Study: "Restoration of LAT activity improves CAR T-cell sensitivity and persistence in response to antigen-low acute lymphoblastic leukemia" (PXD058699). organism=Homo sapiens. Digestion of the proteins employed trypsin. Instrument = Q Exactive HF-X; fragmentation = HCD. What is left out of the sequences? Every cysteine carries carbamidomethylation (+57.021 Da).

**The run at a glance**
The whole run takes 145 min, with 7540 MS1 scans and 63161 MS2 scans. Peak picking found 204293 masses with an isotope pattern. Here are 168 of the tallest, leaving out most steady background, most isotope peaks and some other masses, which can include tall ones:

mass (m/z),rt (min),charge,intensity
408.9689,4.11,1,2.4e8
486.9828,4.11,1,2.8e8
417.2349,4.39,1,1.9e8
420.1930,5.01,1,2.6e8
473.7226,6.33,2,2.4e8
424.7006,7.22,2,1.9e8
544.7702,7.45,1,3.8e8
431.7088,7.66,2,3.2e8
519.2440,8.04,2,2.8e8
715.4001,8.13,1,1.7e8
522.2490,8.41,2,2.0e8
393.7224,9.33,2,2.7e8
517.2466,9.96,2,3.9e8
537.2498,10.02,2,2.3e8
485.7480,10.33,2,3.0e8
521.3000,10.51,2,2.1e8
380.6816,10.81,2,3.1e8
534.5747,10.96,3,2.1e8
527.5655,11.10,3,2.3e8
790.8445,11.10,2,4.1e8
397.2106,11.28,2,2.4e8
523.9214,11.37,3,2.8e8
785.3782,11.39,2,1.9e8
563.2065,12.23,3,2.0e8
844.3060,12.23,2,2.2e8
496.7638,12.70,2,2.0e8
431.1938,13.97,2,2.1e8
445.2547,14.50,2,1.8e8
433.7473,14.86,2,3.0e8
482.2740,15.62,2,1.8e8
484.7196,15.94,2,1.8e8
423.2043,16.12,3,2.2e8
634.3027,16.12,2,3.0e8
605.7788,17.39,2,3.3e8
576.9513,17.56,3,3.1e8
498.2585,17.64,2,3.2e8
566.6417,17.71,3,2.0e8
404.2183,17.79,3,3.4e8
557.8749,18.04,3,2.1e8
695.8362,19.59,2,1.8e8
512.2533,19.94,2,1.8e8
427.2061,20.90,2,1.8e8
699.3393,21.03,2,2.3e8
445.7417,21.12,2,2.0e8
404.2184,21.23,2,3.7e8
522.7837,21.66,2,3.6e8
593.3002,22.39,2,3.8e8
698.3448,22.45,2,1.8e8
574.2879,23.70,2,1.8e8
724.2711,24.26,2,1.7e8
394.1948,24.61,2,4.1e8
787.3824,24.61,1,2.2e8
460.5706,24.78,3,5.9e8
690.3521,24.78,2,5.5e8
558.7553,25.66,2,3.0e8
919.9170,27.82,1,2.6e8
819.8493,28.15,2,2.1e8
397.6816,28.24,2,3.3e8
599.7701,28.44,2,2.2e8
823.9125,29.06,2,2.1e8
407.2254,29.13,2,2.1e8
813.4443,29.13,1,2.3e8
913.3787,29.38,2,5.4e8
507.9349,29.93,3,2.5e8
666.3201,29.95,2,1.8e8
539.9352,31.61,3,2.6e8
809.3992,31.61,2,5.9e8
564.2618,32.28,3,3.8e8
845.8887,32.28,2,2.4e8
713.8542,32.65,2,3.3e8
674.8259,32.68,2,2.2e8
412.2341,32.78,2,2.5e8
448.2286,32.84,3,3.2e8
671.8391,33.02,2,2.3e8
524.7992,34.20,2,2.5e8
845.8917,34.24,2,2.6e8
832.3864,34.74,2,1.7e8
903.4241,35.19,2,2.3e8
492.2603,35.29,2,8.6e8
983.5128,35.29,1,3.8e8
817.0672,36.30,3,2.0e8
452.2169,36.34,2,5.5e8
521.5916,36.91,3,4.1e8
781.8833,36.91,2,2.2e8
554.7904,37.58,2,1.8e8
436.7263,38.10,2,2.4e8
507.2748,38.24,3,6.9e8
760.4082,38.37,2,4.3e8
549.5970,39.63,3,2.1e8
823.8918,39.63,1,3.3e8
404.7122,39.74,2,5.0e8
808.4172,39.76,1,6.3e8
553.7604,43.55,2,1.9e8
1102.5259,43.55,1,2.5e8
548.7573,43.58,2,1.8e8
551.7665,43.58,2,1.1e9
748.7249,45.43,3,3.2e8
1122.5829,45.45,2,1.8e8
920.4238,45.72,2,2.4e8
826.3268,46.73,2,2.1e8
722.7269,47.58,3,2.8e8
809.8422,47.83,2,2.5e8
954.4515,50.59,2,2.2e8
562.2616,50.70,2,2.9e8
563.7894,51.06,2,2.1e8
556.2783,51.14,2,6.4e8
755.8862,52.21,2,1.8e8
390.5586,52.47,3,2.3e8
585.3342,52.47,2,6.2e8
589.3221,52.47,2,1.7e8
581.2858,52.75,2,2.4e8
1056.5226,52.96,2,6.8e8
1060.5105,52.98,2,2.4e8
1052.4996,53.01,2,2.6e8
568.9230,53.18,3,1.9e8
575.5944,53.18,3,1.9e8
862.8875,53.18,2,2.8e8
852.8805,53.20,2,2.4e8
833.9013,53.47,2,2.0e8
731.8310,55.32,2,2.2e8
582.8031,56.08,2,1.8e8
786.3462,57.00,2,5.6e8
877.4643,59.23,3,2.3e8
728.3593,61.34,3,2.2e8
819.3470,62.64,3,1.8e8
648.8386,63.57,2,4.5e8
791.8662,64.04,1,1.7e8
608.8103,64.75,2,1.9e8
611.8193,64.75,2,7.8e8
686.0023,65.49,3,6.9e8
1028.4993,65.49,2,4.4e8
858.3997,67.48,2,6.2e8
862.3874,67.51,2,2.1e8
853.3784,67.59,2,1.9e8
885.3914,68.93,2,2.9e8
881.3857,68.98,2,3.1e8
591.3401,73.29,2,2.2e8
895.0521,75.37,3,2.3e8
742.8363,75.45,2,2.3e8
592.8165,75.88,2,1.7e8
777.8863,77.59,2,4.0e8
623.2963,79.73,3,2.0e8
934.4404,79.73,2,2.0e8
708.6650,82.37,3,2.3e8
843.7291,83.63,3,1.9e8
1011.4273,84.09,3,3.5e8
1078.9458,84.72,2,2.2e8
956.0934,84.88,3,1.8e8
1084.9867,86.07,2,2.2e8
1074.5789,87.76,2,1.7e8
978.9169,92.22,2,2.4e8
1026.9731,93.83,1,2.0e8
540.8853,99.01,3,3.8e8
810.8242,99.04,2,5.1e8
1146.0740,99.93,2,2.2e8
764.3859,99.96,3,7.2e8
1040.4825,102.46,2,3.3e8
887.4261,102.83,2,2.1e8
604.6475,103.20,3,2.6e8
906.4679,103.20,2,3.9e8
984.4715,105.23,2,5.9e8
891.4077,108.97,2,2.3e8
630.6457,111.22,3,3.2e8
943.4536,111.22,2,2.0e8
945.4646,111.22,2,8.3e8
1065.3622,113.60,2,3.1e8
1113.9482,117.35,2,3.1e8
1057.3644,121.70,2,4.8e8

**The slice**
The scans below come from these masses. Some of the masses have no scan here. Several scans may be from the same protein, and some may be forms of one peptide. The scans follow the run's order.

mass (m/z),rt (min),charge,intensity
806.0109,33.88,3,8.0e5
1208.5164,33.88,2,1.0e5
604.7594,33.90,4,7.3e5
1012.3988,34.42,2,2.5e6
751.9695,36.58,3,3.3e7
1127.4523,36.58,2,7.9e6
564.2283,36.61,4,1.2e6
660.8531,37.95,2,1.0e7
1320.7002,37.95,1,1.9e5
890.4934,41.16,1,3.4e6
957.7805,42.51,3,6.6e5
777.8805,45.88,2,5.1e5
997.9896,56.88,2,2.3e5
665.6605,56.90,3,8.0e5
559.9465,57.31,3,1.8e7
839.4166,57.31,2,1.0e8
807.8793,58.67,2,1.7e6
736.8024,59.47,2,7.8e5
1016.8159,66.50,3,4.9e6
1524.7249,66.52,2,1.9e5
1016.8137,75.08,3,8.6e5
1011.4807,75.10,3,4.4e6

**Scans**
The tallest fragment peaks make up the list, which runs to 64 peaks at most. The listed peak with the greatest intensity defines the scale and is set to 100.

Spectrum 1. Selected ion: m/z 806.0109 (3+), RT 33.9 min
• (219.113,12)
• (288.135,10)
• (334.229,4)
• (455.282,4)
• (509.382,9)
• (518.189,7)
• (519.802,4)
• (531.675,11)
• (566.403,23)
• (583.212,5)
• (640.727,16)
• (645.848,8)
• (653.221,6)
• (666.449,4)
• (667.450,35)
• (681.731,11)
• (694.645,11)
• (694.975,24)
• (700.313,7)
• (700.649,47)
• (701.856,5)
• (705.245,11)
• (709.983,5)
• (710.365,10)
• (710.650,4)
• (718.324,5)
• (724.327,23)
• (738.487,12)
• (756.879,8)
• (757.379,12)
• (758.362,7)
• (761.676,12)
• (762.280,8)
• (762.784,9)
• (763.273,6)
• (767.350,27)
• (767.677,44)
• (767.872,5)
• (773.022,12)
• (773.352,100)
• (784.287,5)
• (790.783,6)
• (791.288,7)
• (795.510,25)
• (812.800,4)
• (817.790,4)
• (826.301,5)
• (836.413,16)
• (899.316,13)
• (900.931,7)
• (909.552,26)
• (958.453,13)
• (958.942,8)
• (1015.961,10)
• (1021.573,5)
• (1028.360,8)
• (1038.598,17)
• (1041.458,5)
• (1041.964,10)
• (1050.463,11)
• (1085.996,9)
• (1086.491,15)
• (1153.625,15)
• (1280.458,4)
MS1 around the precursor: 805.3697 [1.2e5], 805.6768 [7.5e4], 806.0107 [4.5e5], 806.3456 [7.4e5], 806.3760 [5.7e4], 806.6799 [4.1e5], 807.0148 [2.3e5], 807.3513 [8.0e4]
Peak labels:
  773.352 precursor-H3PO4^3
  667.450 y6
  909.552 y9
  795.510 y8
  566.403 y5
  1038.598 y10
  640.727 b11-H3PO4^2
  836.413 y15^2
  1086.491 y20-H3PO4^2 M+1
  1153.625 y11
  899.316 b8-H3PO4
  958.453 y17^2
  738.487 y7
  219.113 b2
  1050.463 y19-H3PO4^2
  705.245 b12-H3PO4^2
  1015.961 y18^2
  710.365 y13^2
  288.135 b3-H3PO4
  509.382 y4
  1085.996 y20-H3PO4^2
  645.848 y12^2
  1028.360 b9-H3PO4
  518.189 b5-H3PO4
  791.288 b14-H3PO4^2 M+1
  900.931 y16^2
  790.783 b14-H3PO4^2
  826.301 b15-H3PO4^2
  1021.573 y10-NH3
  701.856 y13-NH3^2
  583.212 b10-H3PO4^2
  767.872 y14^2
  784.287 b7-H3PO4
  455.282 y9^2
  334.229 y6^2
  519.802 y10^2
  1280.458 b11-H3PO4
Candidate: FAS(ph)DDEHDEHDENGATGPVK(+4)R(+6)
Assignment confidence: 99%

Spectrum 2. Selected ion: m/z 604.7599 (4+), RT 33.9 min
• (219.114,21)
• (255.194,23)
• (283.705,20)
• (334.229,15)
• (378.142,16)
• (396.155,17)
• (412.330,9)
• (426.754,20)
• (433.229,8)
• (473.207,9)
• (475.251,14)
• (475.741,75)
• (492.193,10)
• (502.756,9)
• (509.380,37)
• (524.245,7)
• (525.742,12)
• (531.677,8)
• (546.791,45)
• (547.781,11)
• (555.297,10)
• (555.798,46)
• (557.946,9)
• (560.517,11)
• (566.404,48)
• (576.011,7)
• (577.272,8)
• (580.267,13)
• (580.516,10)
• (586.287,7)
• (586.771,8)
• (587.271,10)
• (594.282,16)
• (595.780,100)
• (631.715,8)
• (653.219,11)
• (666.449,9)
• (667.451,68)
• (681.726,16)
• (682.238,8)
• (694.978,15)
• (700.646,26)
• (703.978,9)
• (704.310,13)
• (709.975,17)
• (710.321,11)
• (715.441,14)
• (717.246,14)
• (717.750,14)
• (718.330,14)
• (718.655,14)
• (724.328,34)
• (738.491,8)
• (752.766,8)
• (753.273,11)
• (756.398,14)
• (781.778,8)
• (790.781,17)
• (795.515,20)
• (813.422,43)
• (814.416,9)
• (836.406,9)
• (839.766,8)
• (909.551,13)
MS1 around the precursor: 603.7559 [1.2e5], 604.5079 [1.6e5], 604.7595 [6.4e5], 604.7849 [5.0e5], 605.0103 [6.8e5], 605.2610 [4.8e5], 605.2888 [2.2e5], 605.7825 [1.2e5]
The same neutral mass as scan 1, at another charge and at about the same time. Shared peaks include that scan's y4, y5, y6, y6^2, y7, y8, y9 and y15^2.
Peak labels:
  667.451 y6
  566.404 y5
  509.380 y4
  255.194 y4^2
  219.114 b2
  283.705 y5^2
  795.515 y8
  790.781 b14-H3PO4^2
  334.229 y6^2
  909.551 y9
  580.267 precursor-H3PO4^4
  580.516 precursor-H3PO4^4 M+1
  836.406 y15^2
  557.946 y15^3
  412.330 y3
  738.491 y7
  839.766 b14^2
Candidate: FAS(ph)DDEHDEHDENGATGPVK(+4)R(+6)
Assignment confidence: 90%

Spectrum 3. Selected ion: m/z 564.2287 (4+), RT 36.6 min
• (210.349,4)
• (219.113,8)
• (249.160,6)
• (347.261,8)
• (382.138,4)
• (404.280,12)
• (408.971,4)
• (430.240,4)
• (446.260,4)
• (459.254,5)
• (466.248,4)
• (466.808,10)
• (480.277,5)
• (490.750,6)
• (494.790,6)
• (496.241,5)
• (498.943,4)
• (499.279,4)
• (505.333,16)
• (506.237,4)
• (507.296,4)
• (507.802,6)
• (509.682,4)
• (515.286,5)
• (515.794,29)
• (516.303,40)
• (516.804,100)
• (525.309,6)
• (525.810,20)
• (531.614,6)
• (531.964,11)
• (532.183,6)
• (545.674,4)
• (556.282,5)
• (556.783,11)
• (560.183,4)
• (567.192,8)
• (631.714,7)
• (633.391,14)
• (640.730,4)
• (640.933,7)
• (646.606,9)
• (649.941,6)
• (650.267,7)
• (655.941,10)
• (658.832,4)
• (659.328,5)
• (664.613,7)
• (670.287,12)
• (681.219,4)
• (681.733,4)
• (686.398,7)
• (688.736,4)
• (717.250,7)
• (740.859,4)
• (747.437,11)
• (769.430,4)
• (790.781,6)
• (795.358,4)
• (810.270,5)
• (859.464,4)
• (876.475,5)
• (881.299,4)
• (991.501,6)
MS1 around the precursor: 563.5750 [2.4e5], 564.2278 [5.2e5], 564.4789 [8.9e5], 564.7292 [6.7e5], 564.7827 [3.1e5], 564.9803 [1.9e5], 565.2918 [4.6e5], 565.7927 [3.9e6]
Compared with scan 2, this peptide measures about 162.12 Da lighter. Recurring here: scan 2's b2. Shifted by that mass: scan 2's y4 to 347.261 (y3 here), y5 to 404.280 (y4 here), y6 to 505.333 (y5 here), y8 to 633.391 (y7 here), y9 to 747.437 (y8 here).
Peak labels:
  505.333 y5
  633.391 y7
  404.280 y4
  747.437 y8
  219.113 b2
  347.261 y3
  790.781 b14-H3PO4^2
  991.501 y10
  876.475 y9
  560.183 b14^3
  640.730 b11-H3PO4^2
Candidate: FAS(ph)DDEHDEHDENGATGPVK(+4)
Assignment confidence: 90%

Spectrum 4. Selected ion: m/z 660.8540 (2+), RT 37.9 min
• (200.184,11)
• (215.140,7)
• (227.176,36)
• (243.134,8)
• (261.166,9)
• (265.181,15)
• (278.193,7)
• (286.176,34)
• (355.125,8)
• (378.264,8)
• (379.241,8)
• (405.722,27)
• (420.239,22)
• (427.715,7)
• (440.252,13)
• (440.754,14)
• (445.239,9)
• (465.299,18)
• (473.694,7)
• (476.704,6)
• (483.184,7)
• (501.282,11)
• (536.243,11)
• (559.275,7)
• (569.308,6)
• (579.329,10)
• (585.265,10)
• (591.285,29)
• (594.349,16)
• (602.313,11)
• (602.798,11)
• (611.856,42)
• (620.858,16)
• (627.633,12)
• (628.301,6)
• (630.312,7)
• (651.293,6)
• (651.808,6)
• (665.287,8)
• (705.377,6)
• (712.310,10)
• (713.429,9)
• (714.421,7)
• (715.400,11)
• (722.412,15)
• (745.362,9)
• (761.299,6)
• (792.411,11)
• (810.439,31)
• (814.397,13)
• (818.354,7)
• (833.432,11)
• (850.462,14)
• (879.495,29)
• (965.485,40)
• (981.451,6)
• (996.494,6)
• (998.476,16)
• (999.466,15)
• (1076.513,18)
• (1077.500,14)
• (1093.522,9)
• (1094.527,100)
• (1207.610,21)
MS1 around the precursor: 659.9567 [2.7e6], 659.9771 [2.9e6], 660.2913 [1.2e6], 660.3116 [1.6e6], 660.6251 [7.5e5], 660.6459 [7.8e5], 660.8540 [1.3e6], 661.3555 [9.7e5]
Peak labels:
  1094.527 y9
  965.485 y8
  227.176 b2
  1207.610 y10
  1076.513 y9-H2O
  465.299 y4
  594.349 y5
  722.412 y6
  265.181 y2
  850.462 y7
  1077.500 y9-NH3
  833.432 y7-NH3
  378.264 y3
  705.377 y6-NH3
Candidate: IIEDQQESLNK(+4)
Assignment confidence: 99%

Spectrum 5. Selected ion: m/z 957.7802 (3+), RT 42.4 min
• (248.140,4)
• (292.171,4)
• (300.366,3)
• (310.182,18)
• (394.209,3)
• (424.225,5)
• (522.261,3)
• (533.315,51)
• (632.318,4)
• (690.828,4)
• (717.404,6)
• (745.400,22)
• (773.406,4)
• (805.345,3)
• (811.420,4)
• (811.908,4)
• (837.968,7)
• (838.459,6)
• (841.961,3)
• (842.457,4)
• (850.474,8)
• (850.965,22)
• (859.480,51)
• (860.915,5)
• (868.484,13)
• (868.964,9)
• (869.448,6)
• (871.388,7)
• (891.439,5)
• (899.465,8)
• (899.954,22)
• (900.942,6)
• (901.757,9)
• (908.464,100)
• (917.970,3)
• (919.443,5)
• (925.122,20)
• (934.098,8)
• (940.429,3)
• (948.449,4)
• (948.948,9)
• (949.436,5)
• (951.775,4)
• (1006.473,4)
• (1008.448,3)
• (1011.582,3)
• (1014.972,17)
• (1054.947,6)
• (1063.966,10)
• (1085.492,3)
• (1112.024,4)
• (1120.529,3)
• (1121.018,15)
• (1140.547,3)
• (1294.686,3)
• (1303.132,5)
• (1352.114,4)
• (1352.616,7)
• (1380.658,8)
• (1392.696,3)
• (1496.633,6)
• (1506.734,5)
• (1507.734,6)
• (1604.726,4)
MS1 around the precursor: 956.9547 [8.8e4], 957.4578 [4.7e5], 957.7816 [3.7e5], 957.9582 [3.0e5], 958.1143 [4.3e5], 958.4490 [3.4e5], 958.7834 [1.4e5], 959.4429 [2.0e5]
Peak labels:
  533.315 y5
  745.400 b7
  925.122 precursor-H3PO4^3
  1014.972 y24-H3PO4^2
  1121.018 b26-H3PO4^2
  1063.966 y24^2
  934.098 y30^3
  871.388 y9
  1352.616 y29^2 M+1
  1054.947 y24-H2O^2
  717.404 a7
  1303.132 y29-H3PO4^2
  951.775 precursor-H2O^3
  842.457 b8
  773.406 y9-H3PO4
  632.318 b6
  248.140 b3-H2O
  1352.114 y29^2
  394.209 b4
  1008.448 y10
Candidate: APPQTHLPSGASSGTGSASATHGGGS(ph)PPGTR(+6)
Assignment confidence: 90%

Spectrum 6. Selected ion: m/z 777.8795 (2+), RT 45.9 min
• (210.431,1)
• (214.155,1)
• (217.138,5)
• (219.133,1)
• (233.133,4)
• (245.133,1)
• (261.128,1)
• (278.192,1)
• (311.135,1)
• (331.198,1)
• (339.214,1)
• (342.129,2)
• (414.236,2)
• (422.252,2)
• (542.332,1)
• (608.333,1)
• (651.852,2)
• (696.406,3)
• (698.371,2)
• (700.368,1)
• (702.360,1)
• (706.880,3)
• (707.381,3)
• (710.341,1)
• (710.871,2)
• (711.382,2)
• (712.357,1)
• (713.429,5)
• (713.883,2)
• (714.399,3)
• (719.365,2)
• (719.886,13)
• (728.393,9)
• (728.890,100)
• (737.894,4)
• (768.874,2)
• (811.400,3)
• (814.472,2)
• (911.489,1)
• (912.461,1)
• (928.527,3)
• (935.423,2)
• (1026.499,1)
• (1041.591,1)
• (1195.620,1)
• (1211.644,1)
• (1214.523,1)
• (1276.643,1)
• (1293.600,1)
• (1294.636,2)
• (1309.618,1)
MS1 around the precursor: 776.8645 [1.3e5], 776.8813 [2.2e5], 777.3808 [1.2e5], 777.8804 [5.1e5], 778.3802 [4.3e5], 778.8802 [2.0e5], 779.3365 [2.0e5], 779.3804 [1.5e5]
Peak labels:
  728.890 precursor-H3PO4^2
  713.429 y6-H3PO4
  928.527 y8-H3PO4
  811.400 y6
  814.472 y7-H3PO4
  651.852 y12-H3PO4^2
  768.874 precursor-H2O^2
  912.461 y7
  1276.643 b13-H3PO4
  1026.499 y8
  608.333 y11-H3PO4^2
  700.368 y13-H3PO4^2
  1041.591 y9-H3PO4
  311.135 b4-H2O
Candidate: GPSSSLNTPGS(ph)FR(+6)R(+6)
Assignment confidence: 80%
Lower-ranked matches: GPSSSLNT(ph)PGSFR(+6)R(+6) (15%)
Localization is not certain.

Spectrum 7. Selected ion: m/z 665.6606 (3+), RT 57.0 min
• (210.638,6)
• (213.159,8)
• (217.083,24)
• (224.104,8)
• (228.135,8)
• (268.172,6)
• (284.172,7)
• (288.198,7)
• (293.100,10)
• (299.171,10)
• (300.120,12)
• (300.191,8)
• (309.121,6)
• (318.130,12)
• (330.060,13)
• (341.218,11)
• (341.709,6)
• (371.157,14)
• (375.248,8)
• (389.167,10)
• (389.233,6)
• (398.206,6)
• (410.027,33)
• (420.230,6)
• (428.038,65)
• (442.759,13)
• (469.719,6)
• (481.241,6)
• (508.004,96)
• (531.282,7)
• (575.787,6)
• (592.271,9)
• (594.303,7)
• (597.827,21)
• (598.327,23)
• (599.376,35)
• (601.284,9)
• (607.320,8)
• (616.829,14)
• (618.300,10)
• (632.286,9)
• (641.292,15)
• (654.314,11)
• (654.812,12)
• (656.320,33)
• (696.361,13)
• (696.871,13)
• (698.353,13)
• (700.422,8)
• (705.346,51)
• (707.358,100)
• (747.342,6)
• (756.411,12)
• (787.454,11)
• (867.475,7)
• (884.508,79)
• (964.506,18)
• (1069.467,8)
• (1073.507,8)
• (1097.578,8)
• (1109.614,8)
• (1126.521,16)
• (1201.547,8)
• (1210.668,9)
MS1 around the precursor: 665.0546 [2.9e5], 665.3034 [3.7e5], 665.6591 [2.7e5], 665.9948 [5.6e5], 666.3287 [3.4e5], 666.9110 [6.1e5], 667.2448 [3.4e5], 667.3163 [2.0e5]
Peak labels:
  884.508 y8
  599.376 y5
  217.083 b2
  371.157 b4-H2O
  442.759 y8^2
  300.120 b3-H2O
  318.130 b3
  787.454 y7
  389.167 b4
  299.171 internal AVQ
  1210.668 y12-H3PO4
  1109.614 y11-H3PO4
  300.191 y5^2
  700.422 y6
  867.475 y8-NH3
  389.233 y3
  341.709 y6-H2O^2
  575.787 y10^2
Candidate: TDTAVQATGS(ph)VPSTPIAHR(+6)
Assignment confidence: 85%
Lower-ranked matches: TDTAVQAT(ph)GSVPSTPIAHR(+6) (10%)
Localization is not certain.

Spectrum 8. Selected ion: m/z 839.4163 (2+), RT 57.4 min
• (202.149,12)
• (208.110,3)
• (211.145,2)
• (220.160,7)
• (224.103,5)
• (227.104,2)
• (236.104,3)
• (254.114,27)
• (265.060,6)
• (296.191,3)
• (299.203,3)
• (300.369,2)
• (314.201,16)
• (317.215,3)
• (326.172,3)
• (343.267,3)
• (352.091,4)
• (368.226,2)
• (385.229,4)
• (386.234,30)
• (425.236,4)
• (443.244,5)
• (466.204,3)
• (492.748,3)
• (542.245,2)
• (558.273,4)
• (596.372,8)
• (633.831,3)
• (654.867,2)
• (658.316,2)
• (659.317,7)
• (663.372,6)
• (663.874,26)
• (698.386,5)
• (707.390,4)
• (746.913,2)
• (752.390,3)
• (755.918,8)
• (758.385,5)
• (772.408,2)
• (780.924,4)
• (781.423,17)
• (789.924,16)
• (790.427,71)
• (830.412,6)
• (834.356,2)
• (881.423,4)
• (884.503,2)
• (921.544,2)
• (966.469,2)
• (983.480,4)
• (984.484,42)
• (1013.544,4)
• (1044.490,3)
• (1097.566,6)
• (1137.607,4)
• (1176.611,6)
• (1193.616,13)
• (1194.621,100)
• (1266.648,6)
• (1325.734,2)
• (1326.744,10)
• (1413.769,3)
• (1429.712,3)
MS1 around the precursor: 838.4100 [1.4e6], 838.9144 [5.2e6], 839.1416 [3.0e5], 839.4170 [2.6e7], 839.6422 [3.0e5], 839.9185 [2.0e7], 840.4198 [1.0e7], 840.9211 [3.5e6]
Peak labels:
  1194.621 y10
  790.427 precursor-H3PO4^2
  984.484 y8
  386.234 b4-H3PO4
  254.114 b3-H3PO4
  663.874 y11^2
  314.201 y2
  202.149 internal SK(+4)-H2O
  1326.744 y11
  755.918 y13^2
  596.372 b6-H3PO4
  220.160 internal SK(+4)
  659.317 y5
  830.412 precursor-H2O^2
  1097.566 y9
  1266.648 b12-H3PO4
  265.060 b2
  1176.611 y10-H2O
  443.244 y3
  758.385 y6
  698.386 y12-H2O^2
  425.236 y3-H2O
  707.390 y12^2
  558.273 y4
  1137.607 b11-H3PO4
  352.091 b3
  1429.712 b13-H3PO4
  326.172 internal PEV
  633.831 b12-H3PO4^2
  296.191 y2-H2O
  492.748 y8^2
  317.215 internal PSK(+4)
  299.203 internal PSK(+4)-H2O
  343.267 internal K(+4)PL
  466.204 b4-H2O
  1413.769 y12
  746.913 y13-H2O^2
  211.145 internal PL
  921.544 b9-H3PO4
  542.245 internal PEVTD
  227.104 internal PE
  654.867 y11-H2O^2
  966.469 y8-H2O
Candidate: S(ph)PSK(+4)PLPEVTDEYK(+4)
Assignment confidence: 99%

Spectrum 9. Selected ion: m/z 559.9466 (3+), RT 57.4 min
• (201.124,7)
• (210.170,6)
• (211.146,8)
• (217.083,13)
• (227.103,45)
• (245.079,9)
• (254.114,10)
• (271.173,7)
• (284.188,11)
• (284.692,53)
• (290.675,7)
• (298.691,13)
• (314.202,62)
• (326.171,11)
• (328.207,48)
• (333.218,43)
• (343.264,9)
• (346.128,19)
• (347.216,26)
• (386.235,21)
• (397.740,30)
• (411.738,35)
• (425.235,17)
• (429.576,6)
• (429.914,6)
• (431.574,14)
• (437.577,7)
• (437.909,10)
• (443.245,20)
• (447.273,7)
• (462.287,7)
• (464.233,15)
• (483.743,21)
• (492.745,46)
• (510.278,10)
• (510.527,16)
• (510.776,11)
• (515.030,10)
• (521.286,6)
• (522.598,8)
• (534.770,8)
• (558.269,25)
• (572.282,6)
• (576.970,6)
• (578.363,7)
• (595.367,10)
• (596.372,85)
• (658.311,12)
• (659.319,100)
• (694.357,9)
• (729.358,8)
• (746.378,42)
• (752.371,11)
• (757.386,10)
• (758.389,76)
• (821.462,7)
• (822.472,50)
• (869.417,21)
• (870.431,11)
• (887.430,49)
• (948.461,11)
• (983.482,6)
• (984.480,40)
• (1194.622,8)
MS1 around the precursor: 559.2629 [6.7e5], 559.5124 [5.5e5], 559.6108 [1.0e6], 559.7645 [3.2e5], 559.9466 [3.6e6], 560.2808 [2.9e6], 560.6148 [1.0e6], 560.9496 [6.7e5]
Same neutral mass as scan 8, at another charge and at about the same time. Shared peaks include scan 8's y2, y3, y4, y5, y6, y8, y8^2 and y10.
Peak labels:
  659.319 y5
  596.372 b6-H3PO4
  758.389 y6
  314.202 y2
  822.472 b8-H3PO4
  887.430 y7
  492.745 y8^2
  227.103 internal PE
  984.480 y8
  411.738 b8-H3PO4^2
  347.216 b7-H3PO4^2
  558.269 y4
  869.417 y7-H2O
  386.235 b4-H3PO4
  483.743 y8-H2O^2
  443.245 y3
  425.235 y3-H2O
  217.083 internal TD
  298.691 b6-H3PO4^2
  326.171 internal PEV
  254.114 b3-H3PO4
  245.079 internal DE
  343.264 internal K(+4)PL
  1194.622 y10
  211.146 internal PL
  201.124 internal VT
Candidate: S(ph)PSK(+4)PLPEVTDEYK(+4)
Assignment confidence: 90%
Lower-ranked matches: SPS(ph)K(+4)PLPEVTDEYK(+4) (5%)
Localization is not certain.

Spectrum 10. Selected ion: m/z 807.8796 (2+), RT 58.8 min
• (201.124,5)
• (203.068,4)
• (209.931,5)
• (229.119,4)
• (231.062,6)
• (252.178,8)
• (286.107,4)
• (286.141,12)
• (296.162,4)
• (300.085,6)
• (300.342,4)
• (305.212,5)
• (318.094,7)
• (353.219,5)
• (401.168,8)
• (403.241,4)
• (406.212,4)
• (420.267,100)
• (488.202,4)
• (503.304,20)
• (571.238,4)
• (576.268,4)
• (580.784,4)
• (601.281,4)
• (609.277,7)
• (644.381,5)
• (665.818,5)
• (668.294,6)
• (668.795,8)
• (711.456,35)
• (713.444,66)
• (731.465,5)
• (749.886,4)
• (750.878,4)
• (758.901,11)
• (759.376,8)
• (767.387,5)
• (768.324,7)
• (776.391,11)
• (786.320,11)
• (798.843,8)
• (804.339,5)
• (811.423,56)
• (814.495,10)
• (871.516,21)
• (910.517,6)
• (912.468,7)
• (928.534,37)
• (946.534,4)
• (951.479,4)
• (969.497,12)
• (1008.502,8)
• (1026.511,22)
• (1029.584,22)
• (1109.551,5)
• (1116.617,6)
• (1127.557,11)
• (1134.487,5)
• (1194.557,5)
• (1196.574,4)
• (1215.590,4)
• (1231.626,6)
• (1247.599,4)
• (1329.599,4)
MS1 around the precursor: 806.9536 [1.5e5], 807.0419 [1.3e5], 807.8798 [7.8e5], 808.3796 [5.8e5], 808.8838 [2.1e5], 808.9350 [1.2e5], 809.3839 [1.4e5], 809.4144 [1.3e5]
Peak labels:
  420.267 y4
  713.444 y7-H3PO4
  811.423 y7
  928.534 y10-H3PO4
  1026.511 y10
  1029.584 y11-H3PO4
  871.516 y9-H3PO4
  503.304 y5-H3PO4
  286.141 b3
  969.497 y9
  1127.557 y11
  786.320 b9-H2O
  814.495 y8-H3PO4
  401.168 b4
  252.178 y2
  1008.502 y10-H2O
  318.094 internal DDS
  912.468 y8
  231.062 internal DD
  1116.617 y12-H3PO4
  300.085 internal DDS-H2O
  1109.551 y11-H2O
  1194.557 b13-H3PO4
  201.124 internal LD-CO
  804.339 b9
  951.479 y9-H2O
  1196.574 y12-H2O
  601.281 y5
  203.068 internal DS
  403.241 y4-NH3
  488.202 b5
  229.119 internal LD
  571.238 b6-H2O
Candidate: GLDDSTGGTPLT(ph)PAAR(+6)
Assignment confidence: 99%

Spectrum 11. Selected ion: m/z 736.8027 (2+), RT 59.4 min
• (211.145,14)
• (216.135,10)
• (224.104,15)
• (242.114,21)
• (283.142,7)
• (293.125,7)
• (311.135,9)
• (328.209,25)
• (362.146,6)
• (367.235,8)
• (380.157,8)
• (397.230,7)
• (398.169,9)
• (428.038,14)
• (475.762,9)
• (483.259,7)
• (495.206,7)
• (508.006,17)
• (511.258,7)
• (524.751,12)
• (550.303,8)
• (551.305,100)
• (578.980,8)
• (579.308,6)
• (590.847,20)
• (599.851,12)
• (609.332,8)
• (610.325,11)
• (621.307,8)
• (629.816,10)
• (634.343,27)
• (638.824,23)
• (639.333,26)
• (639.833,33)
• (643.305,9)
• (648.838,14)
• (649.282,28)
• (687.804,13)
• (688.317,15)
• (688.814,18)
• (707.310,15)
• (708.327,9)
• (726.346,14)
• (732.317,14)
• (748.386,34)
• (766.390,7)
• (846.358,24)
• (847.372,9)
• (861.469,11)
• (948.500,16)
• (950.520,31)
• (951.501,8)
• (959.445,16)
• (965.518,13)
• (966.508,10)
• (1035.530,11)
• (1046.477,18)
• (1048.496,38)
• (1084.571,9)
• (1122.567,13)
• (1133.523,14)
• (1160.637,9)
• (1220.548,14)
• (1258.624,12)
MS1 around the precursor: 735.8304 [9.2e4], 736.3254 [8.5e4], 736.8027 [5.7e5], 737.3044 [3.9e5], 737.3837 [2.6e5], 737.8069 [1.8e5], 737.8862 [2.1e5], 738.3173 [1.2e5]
Peak labels:
  551.305 y5-H3PO4
  649.282 y5
  328.209 y2
  846.358 y7-H3PO4
  242.114 b3
  1046.477 y9-H3PO4
  959.445 y8-H3PO4
  224.104 b3-H2O
  732.317 y6-H3PO4
  726.346 b8-H3PO4
  1220.548 y11-H3PO4
  687.804 precursor-H3PO4^2
  643.305 b7
  398.169 b5-H2O
  311.135 b4-H2O
  397.230 y3-H3PO4
  495.206 y3
  511.258 b6-H2O
Candidate: GPSSSLNT(ph)PGS(ph)FR(+6)
Assignment confidence: 99%

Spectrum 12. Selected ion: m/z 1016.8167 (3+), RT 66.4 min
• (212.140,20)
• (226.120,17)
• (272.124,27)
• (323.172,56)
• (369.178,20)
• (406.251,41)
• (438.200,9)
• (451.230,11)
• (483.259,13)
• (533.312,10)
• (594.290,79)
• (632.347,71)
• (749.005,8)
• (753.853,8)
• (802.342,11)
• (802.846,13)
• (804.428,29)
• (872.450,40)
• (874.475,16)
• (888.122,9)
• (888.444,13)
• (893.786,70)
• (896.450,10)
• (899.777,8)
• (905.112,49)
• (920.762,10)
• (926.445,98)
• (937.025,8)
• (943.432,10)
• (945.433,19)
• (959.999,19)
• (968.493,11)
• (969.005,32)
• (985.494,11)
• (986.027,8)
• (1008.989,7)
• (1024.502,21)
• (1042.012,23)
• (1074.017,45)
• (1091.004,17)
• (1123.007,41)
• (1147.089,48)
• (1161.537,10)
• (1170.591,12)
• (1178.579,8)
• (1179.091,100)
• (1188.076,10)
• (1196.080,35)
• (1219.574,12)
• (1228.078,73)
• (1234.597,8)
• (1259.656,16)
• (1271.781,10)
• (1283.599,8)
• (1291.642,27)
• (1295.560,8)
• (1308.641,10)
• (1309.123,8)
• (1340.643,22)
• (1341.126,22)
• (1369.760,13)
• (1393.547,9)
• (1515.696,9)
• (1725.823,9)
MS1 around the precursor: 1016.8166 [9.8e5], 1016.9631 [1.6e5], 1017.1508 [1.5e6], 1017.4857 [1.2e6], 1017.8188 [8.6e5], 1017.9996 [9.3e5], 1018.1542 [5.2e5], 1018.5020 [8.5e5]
Peak labels:
  1179.091 y21-H3PO4^2
  926.445 y24^3
  594.290 b6
  1228.078 y21^2
  632.347 y5
  323.172 internal PPQ
  1074.017 y19-H3PO4^2
  406.251 y3
  1123.007 y19^2
  1196.080 y21-CH4SO^2
  804.428 b8
  1291.642 y23-H3PO4^2
  272.124 b3
  1340.643 y23^2
  369.178 b4
  945.433 y16^2
  1091.004 y19-CH4SO^2
  226.120 internal PQ
  533.312 internal PPQPL
  896.450 y16-H3PO4^2
  438.200 internal DPPQ
  1283.599 y22-NH3^2
Candidate: VGDPPQPLPEEPM(ox)EVQGAER(+6)AS(ph)PEPQR(+6)
Assignment confidence: 90%

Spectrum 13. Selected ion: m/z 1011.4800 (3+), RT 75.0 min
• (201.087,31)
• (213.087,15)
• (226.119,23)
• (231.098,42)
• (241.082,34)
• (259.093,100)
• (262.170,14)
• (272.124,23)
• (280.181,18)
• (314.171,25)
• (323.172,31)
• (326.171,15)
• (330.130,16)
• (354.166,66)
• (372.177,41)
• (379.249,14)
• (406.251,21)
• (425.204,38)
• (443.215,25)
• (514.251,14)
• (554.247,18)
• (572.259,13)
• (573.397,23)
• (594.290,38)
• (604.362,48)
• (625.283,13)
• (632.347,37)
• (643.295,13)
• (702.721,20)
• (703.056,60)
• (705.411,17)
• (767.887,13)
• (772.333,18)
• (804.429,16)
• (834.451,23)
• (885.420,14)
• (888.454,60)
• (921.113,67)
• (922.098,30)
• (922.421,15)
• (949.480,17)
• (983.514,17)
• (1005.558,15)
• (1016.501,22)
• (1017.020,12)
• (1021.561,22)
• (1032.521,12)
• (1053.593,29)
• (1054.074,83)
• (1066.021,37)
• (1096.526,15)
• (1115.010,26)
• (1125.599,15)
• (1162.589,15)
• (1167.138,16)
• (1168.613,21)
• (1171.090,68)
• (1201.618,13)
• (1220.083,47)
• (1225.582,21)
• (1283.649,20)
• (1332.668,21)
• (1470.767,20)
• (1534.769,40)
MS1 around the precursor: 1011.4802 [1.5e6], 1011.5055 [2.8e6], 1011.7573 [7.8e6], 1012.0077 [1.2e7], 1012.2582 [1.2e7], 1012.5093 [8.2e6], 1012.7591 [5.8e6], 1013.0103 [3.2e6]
Compared with scan 12, the neutral mass is about 16.01 Da lighter. Recurring here: scan 12's b3, b6, b8, y3 and y5. Shifted by that mass, divided by the ion's charge: that scan's y19^2 to 1115.010, y21^2 to 1220.083, y24^3 to 921.113.
Peak labels:
  1171.090 y21-H3PO4^2
  921.113 y24^3
  888.454 y16-H3PO4^2
  1220.083 y21^2
  594.290 b6
  1066.021 y19-H3PO4^2
  632.347 y5
  323.172 internal PPQ
  1115.010 y19^2
  272.124 b3
  406.251 y3
  1283.649 y23-H3PO4^2
  804.429 b8
Candidate: VGDPPQPLPEEPMEVQGAER(+6)AS(ph)PEPQR(+6)
Assignment confidence: 90%

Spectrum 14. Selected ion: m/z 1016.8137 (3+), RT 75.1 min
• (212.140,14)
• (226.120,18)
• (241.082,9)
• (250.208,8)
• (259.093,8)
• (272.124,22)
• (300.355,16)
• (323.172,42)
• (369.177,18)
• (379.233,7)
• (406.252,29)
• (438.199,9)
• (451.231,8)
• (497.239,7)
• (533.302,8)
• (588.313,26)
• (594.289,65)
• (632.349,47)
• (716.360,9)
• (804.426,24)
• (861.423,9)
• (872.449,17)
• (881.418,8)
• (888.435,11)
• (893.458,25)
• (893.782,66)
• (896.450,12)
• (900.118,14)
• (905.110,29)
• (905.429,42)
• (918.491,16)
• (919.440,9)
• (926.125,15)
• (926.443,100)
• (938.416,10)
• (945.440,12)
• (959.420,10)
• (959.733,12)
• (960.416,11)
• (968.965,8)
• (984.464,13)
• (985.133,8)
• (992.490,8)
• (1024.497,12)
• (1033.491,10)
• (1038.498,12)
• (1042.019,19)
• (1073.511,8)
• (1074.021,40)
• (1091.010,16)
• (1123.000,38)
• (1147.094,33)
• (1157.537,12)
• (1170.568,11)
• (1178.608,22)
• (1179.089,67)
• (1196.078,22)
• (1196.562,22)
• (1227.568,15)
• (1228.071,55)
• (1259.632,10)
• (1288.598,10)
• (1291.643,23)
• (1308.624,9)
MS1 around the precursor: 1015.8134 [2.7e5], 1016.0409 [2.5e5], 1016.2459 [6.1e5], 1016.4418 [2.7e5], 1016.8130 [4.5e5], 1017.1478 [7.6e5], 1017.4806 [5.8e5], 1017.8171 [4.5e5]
The same precursor as scan 12, but 9 min later. Shared peaks include that scan's b6, b8, y3, y5, y16^2, y19^2, y21^2 and y24^3.
Peak labels:
  926.443 y24^3
  1179.089 y21-H3PO4^2
  594.289 b6
  1228.071 y21^2
  632.349 y5
  323.172 internal PPQ
  1074.021 y19-H3PO4^2
  1123.000 y19^2
  406.252 y3
  804.426 b8
  1291.643 y23-H3PO4^2
  1196.078 y21-CH4SO^2
  272.124 b3
  369.177 b4
  1091.010 y19-CH4SO^2
  945.440 y16^2
  896.450 y16-H3PO4^2
  438.199 internal DPPQ
Candidate: VGDPPQPLPEEPM(ox)EVQGAER(+6)AS(ph)PEPQR(+6)
Assignment confidence: 90%

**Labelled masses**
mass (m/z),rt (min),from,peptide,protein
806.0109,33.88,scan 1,FAS(ph)DDEHDEHDENGATGPVK(+4)R(+6),SSB
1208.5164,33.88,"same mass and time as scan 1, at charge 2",FAS(ph)DDEHDEHDENGATGPVK(+4)R(+6),SSB
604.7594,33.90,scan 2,FAS(ph)DDEHDEHDENGATGPVK(+4)R(+6),SSB
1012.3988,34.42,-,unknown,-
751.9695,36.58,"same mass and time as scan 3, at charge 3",FAS(ph)DDEHDEHDENGATGPVK(+4),SSB
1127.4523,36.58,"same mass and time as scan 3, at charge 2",FAS(ph)DDEHDEHDENGATGPVK(+4),SSB
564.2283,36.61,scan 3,FAS(ph)DDEHDEHDENGATGPVK(+4),SSB
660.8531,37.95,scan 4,IIEDQQESLNK(+4),SSB
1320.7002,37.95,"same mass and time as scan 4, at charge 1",IIEDQQESLNK(+4),SSB
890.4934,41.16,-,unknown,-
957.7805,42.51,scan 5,APPQTHLPSGASSGTGSASATHGGGS(ph)PPGTR(+6),BAG6
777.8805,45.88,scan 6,GPSSSLNTPGS(ph)FR(+6)R(+6) (site uncertain),NDE1
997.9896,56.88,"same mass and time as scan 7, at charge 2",TDTAVQATGS(ph)VPSTPIAHR(+6) (site uncertain),NDE1
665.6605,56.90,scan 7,TDTAVQATGS(ph)VPSTPIAHR(+6) (site uncertain),NDE1
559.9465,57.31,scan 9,S(ph)PSK(+4)PLPEVTDEYK(+4) (site uncertain),SSB
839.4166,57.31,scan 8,S(ph)PSK(+4)PLPEVTDEYK(+4),SSB
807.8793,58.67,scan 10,GLDDSTGGTPLT(ph)PAAR(+6),NDE1
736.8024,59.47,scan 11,GPSSSLNT(ph)PGS(ph)FR(+6),NDE1
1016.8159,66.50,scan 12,VGDPPQPLPEEPM(ox)EVQGAER(+6)AS(ph)PEPQR(+6),BAG6
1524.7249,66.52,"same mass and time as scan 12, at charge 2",VGDPPQPLPEEPM(ox)EVQGAER(+6)AS(ph)PEPQR(+6),BAG6
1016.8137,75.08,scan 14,VGDPPQPLPEEPM(ox)EVQGAER(+6)AS(ph)PEPQR(+6),BAG6
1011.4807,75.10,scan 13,VGDPPQPLPEEPMEVQGAER(+6)AS(ph)PEPQR(+6),BAG6

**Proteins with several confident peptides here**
- Scans 1, 2, 3, 4, 8 and 9: 4 peptides of Lupus La protein (SSB, P05455). These scans cover residues 92-105, 318-328 and 364-384 of its 408 residues.
- Scans 5, 12, 13 and 14: 2 peptides of Large proline-rich protein BAG6 (BAG6, P46379). These scans cover residues 88-118 and 943-969 of its 1132 residues.
- Scans 6, 7, 10 and 11: 4 peptides of Nuclear distribution protein nudE homolog 1 (NDE1, Q9NXR1). These scans cover residues 202-250 of its 335 residues.